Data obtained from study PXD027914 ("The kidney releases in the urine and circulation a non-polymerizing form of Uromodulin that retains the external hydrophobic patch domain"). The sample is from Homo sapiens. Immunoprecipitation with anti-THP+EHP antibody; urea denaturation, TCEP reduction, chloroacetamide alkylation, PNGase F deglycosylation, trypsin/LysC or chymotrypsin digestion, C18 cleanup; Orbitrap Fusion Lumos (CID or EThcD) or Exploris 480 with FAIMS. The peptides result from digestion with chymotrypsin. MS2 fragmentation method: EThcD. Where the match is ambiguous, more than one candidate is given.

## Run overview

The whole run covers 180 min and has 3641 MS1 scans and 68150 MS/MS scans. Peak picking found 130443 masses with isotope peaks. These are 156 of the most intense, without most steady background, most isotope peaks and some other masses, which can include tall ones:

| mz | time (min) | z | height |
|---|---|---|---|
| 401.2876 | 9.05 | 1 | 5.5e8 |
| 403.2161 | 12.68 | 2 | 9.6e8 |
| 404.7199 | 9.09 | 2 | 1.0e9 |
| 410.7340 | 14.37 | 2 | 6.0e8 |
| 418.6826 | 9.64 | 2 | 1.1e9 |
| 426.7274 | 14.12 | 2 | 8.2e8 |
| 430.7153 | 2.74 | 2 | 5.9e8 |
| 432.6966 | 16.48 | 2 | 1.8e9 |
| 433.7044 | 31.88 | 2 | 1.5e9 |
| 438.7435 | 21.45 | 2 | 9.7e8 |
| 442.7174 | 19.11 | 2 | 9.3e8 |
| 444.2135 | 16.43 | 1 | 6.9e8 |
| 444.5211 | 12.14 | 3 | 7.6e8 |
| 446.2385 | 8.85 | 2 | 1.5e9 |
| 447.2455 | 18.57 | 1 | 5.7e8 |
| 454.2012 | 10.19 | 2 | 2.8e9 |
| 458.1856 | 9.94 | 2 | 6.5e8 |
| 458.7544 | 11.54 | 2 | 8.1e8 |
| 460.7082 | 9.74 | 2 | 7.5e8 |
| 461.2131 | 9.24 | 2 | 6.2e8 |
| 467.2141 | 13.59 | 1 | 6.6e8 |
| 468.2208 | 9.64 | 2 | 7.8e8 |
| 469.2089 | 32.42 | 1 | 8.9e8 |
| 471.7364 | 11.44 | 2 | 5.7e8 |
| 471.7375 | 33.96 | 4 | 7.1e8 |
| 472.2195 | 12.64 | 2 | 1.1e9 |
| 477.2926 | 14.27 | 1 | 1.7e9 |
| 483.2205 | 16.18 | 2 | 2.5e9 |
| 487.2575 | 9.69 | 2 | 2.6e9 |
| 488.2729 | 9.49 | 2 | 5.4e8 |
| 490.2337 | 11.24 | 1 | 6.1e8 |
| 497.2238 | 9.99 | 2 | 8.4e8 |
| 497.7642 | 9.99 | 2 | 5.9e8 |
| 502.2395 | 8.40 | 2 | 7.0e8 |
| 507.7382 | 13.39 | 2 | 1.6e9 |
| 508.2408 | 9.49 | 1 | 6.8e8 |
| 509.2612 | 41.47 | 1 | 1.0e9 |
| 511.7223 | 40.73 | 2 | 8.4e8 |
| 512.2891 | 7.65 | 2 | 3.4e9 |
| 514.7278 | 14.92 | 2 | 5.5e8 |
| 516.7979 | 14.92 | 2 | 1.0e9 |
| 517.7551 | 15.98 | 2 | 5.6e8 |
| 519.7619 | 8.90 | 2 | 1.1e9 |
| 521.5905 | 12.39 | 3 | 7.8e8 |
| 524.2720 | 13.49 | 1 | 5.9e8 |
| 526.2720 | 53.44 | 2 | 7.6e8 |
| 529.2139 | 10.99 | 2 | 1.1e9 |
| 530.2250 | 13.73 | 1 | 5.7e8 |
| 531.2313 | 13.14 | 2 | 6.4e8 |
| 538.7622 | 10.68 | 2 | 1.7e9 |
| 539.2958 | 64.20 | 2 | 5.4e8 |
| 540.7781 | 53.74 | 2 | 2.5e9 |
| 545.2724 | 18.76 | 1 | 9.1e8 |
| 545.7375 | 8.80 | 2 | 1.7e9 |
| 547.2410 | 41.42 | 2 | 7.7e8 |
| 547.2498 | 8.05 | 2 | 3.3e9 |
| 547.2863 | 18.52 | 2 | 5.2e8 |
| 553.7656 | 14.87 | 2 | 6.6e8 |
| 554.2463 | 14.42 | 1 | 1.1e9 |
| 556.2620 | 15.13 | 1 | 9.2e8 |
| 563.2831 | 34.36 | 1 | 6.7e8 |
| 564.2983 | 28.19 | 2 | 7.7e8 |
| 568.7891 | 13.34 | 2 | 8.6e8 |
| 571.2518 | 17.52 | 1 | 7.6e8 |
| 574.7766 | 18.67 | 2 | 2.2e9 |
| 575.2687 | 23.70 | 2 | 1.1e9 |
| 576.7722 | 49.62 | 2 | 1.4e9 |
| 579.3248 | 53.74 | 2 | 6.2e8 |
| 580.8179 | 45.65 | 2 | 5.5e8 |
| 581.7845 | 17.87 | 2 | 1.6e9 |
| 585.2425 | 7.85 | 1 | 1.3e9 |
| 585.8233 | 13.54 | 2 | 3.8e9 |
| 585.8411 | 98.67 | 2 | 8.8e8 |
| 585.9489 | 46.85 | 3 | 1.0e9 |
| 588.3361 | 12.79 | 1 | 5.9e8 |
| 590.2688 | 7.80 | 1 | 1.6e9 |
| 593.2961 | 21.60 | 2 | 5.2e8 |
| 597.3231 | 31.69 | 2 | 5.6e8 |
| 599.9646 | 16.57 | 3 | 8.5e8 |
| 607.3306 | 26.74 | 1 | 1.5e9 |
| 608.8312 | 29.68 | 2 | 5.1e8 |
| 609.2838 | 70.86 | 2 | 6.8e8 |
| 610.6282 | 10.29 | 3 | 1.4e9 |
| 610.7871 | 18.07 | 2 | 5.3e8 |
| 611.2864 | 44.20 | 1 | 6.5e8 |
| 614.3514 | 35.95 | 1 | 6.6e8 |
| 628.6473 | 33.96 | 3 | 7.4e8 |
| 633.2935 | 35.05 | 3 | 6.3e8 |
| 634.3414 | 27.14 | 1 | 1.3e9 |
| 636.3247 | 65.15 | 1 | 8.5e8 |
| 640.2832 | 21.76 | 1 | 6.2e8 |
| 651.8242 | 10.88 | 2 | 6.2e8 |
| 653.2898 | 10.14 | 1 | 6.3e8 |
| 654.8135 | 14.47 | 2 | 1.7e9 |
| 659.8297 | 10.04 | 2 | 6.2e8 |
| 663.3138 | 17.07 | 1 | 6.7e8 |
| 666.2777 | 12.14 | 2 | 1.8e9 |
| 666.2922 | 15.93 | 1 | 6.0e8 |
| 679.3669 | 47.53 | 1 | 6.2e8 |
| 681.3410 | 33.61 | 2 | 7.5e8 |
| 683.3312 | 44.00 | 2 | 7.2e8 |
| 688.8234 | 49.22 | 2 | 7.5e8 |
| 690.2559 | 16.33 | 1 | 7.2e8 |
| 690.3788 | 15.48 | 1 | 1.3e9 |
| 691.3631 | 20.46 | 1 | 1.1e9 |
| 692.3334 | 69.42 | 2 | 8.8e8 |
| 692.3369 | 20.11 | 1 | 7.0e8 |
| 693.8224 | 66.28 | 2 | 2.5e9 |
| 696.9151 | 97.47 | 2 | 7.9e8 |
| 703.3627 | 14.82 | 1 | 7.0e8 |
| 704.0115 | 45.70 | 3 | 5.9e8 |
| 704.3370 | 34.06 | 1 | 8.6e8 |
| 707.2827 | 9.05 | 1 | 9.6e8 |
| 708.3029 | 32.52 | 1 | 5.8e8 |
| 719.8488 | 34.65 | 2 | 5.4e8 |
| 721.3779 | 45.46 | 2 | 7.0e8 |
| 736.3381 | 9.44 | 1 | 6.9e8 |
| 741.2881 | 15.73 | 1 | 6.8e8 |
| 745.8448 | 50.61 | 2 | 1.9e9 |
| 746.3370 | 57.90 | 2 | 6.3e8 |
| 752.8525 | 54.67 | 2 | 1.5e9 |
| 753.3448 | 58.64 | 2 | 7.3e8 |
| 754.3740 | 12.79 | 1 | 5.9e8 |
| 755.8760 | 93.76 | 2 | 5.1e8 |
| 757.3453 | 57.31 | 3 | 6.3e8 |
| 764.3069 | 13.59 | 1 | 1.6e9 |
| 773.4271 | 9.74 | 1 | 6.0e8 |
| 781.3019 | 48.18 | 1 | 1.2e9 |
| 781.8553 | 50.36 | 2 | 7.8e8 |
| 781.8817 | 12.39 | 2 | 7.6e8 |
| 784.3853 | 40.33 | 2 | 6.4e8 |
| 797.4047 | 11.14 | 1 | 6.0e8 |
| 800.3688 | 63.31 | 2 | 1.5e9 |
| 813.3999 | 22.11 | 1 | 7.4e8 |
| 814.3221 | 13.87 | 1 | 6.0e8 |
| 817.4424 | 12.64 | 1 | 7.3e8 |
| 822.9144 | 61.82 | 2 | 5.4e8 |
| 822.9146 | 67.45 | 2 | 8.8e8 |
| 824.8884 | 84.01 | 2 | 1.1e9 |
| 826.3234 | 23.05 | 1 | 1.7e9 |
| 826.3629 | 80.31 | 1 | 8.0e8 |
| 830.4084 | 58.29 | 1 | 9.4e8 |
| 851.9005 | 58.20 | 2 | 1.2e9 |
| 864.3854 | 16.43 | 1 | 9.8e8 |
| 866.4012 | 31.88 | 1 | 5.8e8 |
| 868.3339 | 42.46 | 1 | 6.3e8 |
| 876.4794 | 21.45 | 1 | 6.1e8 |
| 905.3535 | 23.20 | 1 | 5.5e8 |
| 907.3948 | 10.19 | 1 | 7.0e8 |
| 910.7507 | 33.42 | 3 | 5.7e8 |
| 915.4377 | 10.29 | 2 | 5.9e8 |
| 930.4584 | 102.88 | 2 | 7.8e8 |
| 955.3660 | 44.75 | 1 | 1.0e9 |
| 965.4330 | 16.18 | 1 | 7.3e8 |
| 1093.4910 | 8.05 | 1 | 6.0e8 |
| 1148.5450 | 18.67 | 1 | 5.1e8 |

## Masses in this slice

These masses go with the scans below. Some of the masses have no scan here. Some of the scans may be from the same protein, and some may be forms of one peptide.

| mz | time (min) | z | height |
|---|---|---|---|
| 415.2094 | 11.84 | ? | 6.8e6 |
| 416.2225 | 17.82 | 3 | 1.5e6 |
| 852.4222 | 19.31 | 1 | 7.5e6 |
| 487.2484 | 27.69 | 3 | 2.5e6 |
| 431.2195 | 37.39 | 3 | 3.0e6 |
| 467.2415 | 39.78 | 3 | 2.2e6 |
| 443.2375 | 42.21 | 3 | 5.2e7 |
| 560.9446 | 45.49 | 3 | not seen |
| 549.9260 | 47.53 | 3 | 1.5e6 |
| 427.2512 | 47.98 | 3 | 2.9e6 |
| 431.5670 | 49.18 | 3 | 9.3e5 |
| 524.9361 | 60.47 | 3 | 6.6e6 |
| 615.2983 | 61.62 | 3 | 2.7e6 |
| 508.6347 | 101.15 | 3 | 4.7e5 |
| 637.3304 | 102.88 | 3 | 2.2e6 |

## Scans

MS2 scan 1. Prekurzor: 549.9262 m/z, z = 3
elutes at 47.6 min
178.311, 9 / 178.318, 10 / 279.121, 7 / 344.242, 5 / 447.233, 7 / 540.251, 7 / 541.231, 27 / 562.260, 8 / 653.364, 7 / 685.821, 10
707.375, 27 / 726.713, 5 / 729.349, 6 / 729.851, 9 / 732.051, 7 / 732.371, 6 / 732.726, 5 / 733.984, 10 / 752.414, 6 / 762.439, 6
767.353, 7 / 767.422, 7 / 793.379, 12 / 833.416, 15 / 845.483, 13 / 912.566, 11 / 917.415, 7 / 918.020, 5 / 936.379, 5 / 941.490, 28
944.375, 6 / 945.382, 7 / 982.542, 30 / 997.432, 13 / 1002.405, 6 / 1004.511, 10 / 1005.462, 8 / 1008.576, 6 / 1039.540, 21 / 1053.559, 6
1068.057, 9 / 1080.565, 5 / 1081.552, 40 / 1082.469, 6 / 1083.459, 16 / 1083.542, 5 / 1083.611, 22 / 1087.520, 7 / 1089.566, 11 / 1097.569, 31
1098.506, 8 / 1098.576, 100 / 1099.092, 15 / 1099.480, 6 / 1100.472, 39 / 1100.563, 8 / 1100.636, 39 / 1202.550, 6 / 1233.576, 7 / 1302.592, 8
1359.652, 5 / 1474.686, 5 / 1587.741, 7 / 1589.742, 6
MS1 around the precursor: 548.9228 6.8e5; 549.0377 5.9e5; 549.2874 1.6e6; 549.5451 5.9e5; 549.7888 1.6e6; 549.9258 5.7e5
Proposed peptide: ASDRDLGTDGEVHYL
Chance of being right: 0.90
Protein: Protocadherin Fat 4 (FAT4, Q6V0I7)
Fragment ions: 833.42: c8+, 685.82: c13++, 1005.46: c10+, 562.26: c5+, 447.23: c4+, 1233.58: c12+, 1087.52: z10+, 767.35: c14++, 917.42: z8+, 732.37: c7+, 1202.55: z11+, 1099.48: b11-H2O+, 1359.65: z12+H+, 1474.69: z13+H+

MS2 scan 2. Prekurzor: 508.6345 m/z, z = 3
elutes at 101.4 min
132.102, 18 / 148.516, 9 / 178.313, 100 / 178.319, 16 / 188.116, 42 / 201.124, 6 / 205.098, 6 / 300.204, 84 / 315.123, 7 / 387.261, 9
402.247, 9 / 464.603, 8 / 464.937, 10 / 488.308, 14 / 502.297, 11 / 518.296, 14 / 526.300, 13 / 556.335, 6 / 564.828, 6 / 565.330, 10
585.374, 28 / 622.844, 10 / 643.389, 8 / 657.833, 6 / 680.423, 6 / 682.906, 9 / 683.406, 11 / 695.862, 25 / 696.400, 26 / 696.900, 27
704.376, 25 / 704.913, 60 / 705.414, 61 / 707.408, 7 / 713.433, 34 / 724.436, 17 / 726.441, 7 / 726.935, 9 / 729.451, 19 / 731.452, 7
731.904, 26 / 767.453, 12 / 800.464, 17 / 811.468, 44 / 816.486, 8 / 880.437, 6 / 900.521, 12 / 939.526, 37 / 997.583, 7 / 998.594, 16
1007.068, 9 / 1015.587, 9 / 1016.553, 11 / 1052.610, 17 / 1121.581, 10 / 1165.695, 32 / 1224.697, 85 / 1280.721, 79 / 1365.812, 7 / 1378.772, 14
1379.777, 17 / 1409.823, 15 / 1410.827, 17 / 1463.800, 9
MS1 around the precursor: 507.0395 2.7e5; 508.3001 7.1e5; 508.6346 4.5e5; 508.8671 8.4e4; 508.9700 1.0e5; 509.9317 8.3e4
Proposed peptide: unknown

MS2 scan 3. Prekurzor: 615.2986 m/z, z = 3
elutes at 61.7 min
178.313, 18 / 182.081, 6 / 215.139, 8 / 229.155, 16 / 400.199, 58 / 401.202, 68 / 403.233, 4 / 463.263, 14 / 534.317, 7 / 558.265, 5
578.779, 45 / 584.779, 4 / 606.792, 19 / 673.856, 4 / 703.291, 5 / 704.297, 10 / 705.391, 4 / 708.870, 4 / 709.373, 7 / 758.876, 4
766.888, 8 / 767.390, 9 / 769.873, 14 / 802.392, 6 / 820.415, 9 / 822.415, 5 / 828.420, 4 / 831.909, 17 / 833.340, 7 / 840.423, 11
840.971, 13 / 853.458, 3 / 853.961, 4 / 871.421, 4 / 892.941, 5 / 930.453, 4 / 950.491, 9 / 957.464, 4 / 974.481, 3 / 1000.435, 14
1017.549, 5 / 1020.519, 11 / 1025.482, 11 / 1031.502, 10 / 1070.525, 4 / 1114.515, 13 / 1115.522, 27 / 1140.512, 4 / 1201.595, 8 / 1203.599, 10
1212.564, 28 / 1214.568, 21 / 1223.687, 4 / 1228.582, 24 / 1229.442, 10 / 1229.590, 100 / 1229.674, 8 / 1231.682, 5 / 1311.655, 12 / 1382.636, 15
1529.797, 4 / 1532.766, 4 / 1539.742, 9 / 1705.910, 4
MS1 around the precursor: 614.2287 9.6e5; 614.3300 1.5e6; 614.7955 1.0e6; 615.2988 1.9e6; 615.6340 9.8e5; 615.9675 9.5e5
Proposed peptide: STTREIDREQIADFY
Chance of being right: 0.99
Protein: Protocadherin Fat 4 (FAT4, Q6V0I7)
Fragment ions: 831.91: b14++, 1382.64: z11+, 463.26: c4+, 769.87: z12++, 1311.66: b11-H2O+, 1025.48: z8+, 840.42: c14++, 767.39: c13++ iso1, 1539.74: z12+H+, 820.42: c7+, 766.89: c13++, 709.37: c12++, 182.08: y1+, 1140.51: z9+, 1070.53: b9-H2O+, 673.86: c11++, 1532.77: c13+, 705.39: c6+

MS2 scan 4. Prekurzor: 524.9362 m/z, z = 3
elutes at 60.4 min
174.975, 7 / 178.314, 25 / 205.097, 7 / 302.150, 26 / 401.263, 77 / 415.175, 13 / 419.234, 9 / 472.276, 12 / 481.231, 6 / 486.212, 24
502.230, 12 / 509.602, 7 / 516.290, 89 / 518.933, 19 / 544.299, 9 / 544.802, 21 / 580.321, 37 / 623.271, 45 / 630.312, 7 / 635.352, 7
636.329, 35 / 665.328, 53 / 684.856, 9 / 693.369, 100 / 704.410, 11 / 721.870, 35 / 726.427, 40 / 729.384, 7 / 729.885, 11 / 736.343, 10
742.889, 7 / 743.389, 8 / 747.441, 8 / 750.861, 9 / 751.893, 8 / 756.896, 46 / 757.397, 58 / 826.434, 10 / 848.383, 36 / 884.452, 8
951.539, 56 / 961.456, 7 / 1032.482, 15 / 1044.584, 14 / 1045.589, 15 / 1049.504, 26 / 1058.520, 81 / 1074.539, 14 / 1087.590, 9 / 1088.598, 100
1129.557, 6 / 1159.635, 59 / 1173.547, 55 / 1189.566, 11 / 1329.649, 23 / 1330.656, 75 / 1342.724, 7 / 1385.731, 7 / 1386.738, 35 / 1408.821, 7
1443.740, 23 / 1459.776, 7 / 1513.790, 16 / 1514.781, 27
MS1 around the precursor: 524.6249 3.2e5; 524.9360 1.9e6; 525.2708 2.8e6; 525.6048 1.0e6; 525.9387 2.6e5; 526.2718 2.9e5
Proposed peptide: NLRDIPQPHAEPW
Chance of being right: 0.99
Protein: Sex hormone-binding globulin (SHBG, P04278)
Fragment ions: 1088.60: c9+, 693.37: c12++, 516.29: c4+, 1058.52: z9+, 401.26: c3+, 1330.66: z11+H+, 1159.64: c10+, 951.54: c8+, 1173.55: z10+, 665.33: z11++, 623.27: z5+, 726.43: c6+, 580.32: c10++, 848.38: z7+, 721.87: z12++, 636.33: b11++, 302.15: y2+, 486.21: z4+, 1443.74: z12+H+, 1329.65: z11+, 544.80: c9++, 518.93: prec-H2O+++, 1074.54: y9+, 415.18: z3+, 502.23: y4+, 729.89: y12++, 1189.57: y10+, 736.34: y6+, 1087.59: c9-H+, 684.86: b12++, 419.23: b7++, 205.10: y1+, 961.46: y8+, 1385.73: c12+, 481.23: y8++

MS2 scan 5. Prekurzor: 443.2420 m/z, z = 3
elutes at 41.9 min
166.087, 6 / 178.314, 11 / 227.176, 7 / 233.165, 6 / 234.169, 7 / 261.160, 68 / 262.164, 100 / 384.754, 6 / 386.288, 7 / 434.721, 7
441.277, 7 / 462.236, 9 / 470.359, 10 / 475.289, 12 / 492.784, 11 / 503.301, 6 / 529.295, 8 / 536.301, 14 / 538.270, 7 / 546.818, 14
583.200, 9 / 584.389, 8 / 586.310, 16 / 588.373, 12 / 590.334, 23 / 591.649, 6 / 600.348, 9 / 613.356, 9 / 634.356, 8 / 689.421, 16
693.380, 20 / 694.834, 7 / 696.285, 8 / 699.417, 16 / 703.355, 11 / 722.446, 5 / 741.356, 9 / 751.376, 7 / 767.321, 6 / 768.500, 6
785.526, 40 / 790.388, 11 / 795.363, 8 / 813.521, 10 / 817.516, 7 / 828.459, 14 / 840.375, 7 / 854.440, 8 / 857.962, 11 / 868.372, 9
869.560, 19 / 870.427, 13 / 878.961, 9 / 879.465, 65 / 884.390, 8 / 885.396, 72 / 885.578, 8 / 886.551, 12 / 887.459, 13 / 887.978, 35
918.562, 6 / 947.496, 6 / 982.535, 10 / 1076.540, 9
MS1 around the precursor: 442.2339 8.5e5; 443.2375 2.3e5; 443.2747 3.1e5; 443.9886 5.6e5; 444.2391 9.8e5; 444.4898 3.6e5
Proposed peptide: DLTKITKTSSSF
Chance of being right: 0.90
Protein: Sex hormone-binding globulin (SHBG, P04278)
Fragment ions: 590.33: c11++, 689.42: c6+, 546.82: c10++, 588.37: c5+, 475.29: c4+, 982.54: z9+, 741.36: z7+, 854.44: z8+, 529.30: b10-H2O++, 817.52: c7+, 503.30: c9++, 166.09: y1+, 918.56: c8+

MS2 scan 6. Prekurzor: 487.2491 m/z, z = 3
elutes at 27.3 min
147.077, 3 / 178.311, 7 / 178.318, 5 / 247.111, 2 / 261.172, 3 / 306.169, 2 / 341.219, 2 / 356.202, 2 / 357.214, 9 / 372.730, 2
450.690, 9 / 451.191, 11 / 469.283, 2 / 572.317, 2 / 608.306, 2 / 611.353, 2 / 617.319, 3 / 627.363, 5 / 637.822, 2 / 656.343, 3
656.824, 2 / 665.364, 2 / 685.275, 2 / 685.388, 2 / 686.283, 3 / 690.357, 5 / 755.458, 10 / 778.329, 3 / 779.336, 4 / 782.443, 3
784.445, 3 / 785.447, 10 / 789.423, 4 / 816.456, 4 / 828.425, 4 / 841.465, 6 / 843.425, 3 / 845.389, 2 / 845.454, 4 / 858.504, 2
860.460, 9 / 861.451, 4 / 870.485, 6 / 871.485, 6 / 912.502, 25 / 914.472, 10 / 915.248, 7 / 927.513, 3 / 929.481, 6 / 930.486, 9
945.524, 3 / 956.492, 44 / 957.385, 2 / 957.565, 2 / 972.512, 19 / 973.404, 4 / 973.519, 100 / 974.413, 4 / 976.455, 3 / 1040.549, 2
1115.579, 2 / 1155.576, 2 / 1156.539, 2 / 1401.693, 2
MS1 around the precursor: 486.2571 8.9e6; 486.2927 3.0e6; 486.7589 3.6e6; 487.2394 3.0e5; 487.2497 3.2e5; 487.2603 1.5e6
Proposed peptide: EVSNRPSGVPDRF
Chance of being right: 0.90
Protein: Immunoglobulin lambda variable 2-18 (IGLV2-18, A0A075B6J9)
Fragment ions: 690.36: y6+, 656.34: c12++, 843.43: c8-H+, 147.08: c1+, 617.32: z5+, 1040.55: c10+, 608.31: z11++, 1155.58: c11+, 306.17: z2+

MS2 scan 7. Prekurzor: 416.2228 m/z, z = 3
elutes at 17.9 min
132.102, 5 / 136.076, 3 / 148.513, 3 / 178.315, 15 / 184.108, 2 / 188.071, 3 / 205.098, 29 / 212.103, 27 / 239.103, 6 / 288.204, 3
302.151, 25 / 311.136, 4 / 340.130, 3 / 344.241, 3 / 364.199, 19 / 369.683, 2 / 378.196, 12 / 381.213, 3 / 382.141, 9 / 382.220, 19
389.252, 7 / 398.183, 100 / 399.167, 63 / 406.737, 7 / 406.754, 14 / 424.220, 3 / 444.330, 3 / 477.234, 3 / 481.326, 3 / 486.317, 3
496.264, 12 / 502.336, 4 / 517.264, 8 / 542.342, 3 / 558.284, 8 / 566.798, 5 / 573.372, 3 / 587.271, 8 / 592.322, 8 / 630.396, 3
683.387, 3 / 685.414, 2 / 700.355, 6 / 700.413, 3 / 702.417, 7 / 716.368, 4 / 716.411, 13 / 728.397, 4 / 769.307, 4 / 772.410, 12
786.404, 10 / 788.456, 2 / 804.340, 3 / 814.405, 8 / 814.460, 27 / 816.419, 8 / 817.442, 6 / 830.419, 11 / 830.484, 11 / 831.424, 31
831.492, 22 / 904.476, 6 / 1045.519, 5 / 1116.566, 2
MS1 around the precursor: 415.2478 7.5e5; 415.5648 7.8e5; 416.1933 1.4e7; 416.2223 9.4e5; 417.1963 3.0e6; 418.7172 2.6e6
Proposed peptide: KGKIEEDSEVL
Chance of being right: 0.90
Protein: Protein CutA (CUTA, O60888)
Fragment ions: 517.26: c9++, 558.28: b10++, 702.42: c6+, 817.44: c7+, 904.48: c8+, 566.80: c10++, 132.10: y1+, 1045.52: z9+, 804.34: z7+, 573.37: c5+, 444.33: c4+

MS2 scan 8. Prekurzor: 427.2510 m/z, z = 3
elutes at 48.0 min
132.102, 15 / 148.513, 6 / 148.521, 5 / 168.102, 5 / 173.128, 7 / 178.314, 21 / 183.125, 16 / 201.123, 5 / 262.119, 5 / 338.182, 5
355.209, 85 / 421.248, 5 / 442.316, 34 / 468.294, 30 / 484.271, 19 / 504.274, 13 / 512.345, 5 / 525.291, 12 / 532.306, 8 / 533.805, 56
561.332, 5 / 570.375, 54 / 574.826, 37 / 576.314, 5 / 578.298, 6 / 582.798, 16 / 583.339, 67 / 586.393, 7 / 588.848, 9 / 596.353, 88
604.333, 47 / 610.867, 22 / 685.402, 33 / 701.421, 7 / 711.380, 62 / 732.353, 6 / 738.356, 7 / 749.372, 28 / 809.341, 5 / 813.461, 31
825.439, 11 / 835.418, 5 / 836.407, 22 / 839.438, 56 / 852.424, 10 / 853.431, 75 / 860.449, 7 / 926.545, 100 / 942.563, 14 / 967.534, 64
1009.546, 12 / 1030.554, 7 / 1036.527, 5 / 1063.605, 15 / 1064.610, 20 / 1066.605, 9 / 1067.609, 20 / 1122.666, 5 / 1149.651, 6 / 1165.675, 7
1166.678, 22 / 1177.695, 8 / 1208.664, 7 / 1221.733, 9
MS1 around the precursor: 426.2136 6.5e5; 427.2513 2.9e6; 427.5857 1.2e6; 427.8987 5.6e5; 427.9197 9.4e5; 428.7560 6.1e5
Proposed peptide: SLHLQDQKVVL
Chance of being right: 0.99
Protein: Sex hormone-binding globulin (SHBG, P04278)
Fragment ions: 926.55: z8+, 596.35: c5+, 355.21: c3+, 583.34: c10++, 967.53: c8+, 711.38: c6+, 839.44: c7+, 533.81: c9++, 570.38: z5+, 574.83: b10++, 442.32: z4+, 685.40: z6+, 813.46: z7+, 468.29: c4+, 1064.61: z9+H+, 484.27: c8++, 1063.61: z9+, 132.10: y1+, 942.56: y8+, 525.29: b9++, 588.85: z10++, 1066.61: c9+, 1177.70: z10+H+, 532.31: z9++, 173.13: a2+, 1165.68: c10+, 701.42: y6+, 586.39: y5+, 421.25: prec-H2O+++, 338.18: b3+, 201.12: b2+

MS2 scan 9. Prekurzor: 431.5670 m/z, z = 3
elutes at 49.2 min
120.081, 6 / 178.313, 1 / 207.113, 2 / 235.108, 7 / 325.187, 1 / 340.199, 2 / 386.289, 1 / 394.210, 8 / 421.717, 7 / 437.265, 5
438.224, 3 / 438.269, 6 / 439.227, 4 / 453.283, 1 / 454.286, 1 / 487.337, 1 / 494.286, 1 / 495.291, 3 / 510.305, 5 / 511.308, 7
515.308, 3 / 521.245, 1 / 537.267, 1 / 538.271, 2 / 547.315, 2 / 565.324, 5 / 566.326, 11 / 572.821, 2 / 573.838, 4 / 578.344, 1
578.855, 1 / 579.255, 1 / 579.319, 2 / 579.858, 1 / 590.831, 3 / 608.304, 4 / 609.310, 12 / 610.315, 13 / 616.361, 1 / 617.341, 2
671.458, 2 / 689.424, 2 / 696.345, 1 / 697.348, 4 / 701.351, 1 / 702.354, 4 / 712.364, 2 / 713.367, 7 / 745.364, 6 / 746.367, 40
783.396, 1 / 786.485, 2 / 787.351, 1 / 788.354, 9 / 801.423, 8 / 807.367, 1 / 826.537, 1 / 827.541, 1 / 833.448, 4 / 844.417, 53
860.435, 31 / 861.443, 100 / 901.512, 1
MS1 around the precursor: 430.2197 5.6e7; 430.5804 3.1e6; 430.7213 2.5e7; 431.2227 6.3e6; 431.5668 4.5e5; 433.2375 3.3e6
Proposed peptide: IRVTAIDDKDF
Chance of being right: 0.90
Protein: Protocadherin Fat 4 (FAT4, Q6V0I7)
Fragment ions: 120.08: F immonium, 515.31: c9++, 786.49: c7+, 572.82: c10++, 671.46: c6+, 487.34: c4+, 807.37: z7+, 901.51: c8+, 453.28: b4-NH3+, 386.29: c3+

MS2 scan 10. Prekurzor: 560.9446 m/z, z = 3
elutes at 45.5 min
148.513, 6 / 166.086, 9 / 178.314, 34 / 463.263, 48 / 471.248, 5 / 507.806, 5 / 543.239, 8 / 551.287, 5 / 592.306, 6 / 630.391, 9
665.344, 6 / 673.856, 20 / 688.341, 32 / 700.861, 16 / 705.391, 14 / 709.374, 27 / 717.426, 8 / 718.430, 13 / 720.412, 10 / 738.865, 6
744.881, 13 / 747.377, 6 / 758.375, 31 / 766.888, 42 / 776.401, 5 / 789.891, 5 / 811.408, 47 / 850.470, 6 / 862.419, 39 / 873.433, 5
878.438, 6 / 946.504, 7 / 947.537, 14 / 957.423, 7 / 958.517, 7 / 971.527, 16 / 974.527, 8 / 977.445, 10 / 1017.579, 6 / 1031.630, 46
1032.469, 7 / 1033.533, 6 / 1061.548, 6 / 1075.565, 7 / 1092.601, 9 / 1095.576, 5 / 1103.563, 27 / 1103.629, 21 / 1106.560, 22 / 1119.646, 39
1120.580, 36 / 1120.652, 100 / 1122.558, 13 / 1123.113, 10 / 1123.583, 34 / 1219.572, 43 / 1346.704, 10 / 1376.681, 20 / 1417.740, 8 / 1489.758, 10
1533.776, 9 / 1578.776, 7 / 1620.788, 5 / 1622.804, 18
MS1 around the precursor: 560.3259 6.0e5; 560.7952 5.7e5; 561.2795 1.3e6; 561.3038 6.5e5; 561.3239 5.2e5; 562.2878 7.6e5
Relative to scan 3, this peptide measures about 163.06 Da lighter. Recurring here: that scan's c4+, c6+, c11++, c12++ and c13++. Moved by the same mass, divided by the ion's charge: scan 3's z8+ to 862.42 (z7+ here), z9+ to 977.45 (z8+ here), z11+ to 1219.57 (z10+ here), z12++ to 688.34 (z11++ here).
Proposed peptide: STTREIDREQIADF
Chance of being right: 0.99
Protein: Protocadherin Fat 4 (FAT4, Q6V0I7)
Fragment ions: 463.26: c4+, 1219.57: z10+, 766.89: c13++, 862.42: z7+, 688.34: z11++, 758.38: b13++, 709.37: c12++, 673.86: c11++, 1376.68: z11+H+, 700.86: b12++, 705.39: c6+, 977.45: z8+, 1346.70: c11+, 166.09: y1+, 1417.74: c12+, 1578.78: z13+H+, 665.34: b11++, 592.31: c5+, 878.44: y7+, 738.87: z12++, 471.25: b8-H2O++

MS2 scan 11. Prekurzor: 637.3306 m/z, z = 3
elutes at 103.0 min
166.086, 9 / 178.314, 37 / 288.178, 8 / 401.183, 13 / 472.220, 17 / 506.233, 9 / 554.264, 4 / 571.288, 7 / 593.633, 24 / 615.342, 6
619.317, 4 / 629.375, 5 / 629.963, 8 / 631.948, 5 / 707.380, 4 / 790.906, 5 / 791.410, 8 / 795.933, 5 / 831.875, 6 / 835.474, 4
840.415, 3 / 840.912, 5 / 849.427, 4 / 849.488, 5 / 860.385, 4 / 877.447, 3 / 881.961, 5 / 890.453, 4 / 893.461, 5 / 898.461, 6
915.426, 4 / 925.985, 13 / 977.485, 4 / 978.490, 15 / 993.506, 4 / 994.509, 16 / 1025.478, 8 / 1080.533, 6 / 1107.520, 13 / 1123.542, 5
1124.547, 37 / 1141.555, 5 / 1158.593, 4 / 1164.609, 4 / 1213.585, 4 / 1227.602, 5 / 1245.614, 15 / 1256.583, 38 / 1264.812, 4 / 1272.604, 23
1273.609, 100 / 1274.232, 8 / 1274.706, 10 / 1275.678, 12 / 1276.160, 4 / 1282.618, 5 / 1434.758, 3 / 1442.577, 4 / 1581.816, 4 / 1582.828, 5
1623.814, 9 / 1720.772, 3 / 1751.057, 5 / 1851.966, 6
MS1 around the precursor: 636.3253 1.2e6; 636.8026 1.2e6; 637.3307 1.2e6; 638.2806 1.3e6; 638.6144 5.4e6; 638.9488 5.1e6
Proposed peptide: NRDIIHPTQDFGGLDVL
Chance of being right: 0.90
Protein: Protocadherin Fat 4 (FAT4, Q6V0I7)
Fragment ions: 1623.81: z15+, 288.18: c2+, 791.41: c14++, 898.46: y16++, 1282.62: z12+, 629.38: c5+, 1582.83: c14+ iso1, 840.91: b15++ iso1, 890.45: z16++, 1581.82: c14+, 840.42: b15++

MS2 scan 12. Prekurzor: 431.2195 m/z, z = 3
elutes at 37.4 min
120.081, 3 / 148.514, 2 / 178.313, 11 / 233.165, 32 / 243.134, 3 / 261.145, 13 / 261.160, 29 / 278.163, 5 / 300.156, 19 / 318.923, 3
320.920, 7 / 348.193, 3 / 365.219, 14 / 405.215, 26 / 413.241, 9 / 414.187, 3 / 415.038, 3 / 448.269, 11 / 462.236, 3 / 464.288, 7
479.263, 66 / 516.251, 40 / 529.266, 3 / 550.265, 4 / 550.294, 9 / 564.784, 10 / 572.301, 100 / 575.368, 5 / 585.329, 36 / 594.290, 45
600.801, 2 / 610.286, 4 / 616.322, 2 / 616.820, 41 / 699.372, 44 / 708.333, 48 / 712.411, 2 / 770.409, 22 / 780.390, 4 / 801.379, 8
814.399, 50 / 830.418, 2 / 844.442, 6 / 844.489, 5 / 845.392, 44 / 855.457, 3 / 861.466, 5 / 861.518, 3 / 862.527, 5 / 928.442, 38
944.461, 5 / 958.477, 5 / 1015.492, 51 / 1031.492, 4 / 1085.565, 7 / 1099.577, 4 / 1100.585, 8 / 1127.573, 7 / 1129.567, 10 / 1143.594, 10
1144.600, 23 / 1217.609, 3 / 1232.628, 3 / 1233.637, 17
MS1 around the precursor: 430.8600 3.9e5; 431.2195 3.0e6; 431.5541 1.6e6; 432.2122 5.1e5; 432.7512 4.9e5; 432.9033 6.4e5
Proposed peptide: FISNDNHLGKF
Chance of being right: 0.99
Protein: Protocadherin Fat 4 (FAT4, Q6V0I7)
Fragment ions: 572.30: c10++, 479.26: c4+, 1015.49: c9+, 814.40: z7+, 708.33: c6+, 594.29: c5+, 699.37: z6+, 845.39: c7+, 516.25: y9++, 928.44: z8+, 585.33: z5+, 233.17: a2+, 261.16: b2+, 365.22: c3+, 448.27: z4+, 564.78: z10++, 1143.59: c10+, 1129.57: z10+H+, 464.29: y4+, 278.16: z2+, 944.46: y8+, 958.48: c8+, 1031.49: y9+, 120.08: F immonium, 348.19: b3+, 462.24: b4+, 830.42: y7+

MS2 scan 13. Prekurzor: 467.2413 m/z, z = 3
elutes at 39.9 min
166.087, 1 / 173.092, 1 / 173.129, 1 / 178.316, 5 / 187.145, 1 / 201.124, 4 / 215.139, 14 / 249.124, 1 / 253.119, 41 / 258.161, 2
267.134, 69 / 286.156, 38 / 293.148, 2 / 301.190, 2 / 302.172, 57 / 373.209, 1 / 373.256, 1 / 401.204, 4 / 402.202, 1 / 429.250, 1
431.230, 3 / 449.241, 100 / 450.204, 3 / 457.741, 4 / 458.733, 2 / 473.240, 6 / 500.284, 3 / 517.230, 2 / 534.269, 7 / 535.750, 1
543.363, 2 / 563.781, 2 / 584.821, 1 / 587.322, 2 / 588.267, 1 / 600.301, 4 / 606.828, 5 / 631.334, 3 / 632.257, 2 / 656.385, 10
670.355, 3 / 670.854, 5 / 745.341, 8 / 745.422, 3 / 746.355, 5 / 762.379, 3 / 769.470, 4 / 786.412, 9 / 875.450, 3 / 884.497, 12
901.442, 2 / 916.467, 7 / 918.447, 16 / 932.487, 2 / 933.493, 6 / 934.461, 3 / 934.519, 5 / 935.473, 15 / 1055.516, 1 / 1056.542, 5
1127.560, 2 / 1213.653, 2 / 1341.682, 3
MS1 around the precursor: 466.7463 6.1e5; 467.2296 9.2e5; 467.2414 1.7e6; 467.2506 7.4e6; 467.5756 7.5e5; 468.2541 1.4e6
Proposed peptide: TVGAGPRLDDGRW
Chance of being right: 0.90
Protein: Sex hormone-binding globulin (SHBG, P04278)
Fragment ions: 884.50: c9+, 656.39: c7+, 745.34: z6+, 606.83: c12++, 1056.54: c11+, 600.30: y11++, 201.12: b2+, 769.47: c8+, 500.28: c6+, 901.44: z7+, 563.78: z10++, 1127.56: z10+H+, 632.26: z5+, 517.23: z4+, 402.20: z3+, 173.09: z2++, 1055.52: z9+, 173.13: a2+

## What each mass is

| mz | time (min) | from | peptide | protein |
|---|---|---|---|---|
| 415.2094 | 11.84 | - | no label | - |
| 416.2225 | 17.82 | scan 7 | KGKIEEDSEVL | CUTA |
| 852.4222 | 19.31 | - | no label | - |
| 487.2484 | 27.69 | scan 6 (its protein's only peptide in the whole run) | EVSNRPSGVPDRF | IGLV2-18 (rests on one peptide) |
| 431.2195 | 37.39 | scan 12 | FISNDNHLGKF | FAT4 |
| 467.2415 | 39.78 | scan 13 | TVGAGPRLDDGRW | SHBG |
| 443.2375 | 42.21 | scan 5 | DLTKITKTSSSF | SHBG |
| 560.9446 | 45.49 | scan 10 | STTREIDREQIADF | FAT4 |
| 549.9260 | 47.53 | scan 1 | ASDRDLGTDGEVHYL | FAT4 |
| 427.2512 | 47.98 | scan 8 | SLHLQDQKVVL | SHBG |
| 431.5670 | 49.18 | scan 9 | IRVTAIDDKDF | FAT4 |
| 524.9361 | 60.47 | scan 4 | NLRDIPQPHAEPW | SHBG |
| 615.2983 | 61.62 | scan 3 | STTREIDREQIADFY | FAT4 |
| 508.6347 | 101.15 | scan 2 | no label | - |
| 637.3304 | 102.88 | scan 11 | NRDIIHPTQDFGGLDVL | FAT4 |

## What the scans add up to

- Scans 1, 3, 9, 10, 11 and 12: 6 peptides of Protocadherin Fat 4 (FAT4, Q6V0I7). These scans cover residues 3003-3013, 3022-3032, 3322-3336, 3567-3581 and 4325-4341 of its 4981 residues.
- Scans 4, 5, 8 and 13: 4 peptides of Sex hormone-binding globulin (SHBG, P04278). These scans cover residues 62-73, 117-129, 236-248 and 278-288 of its 402 residues.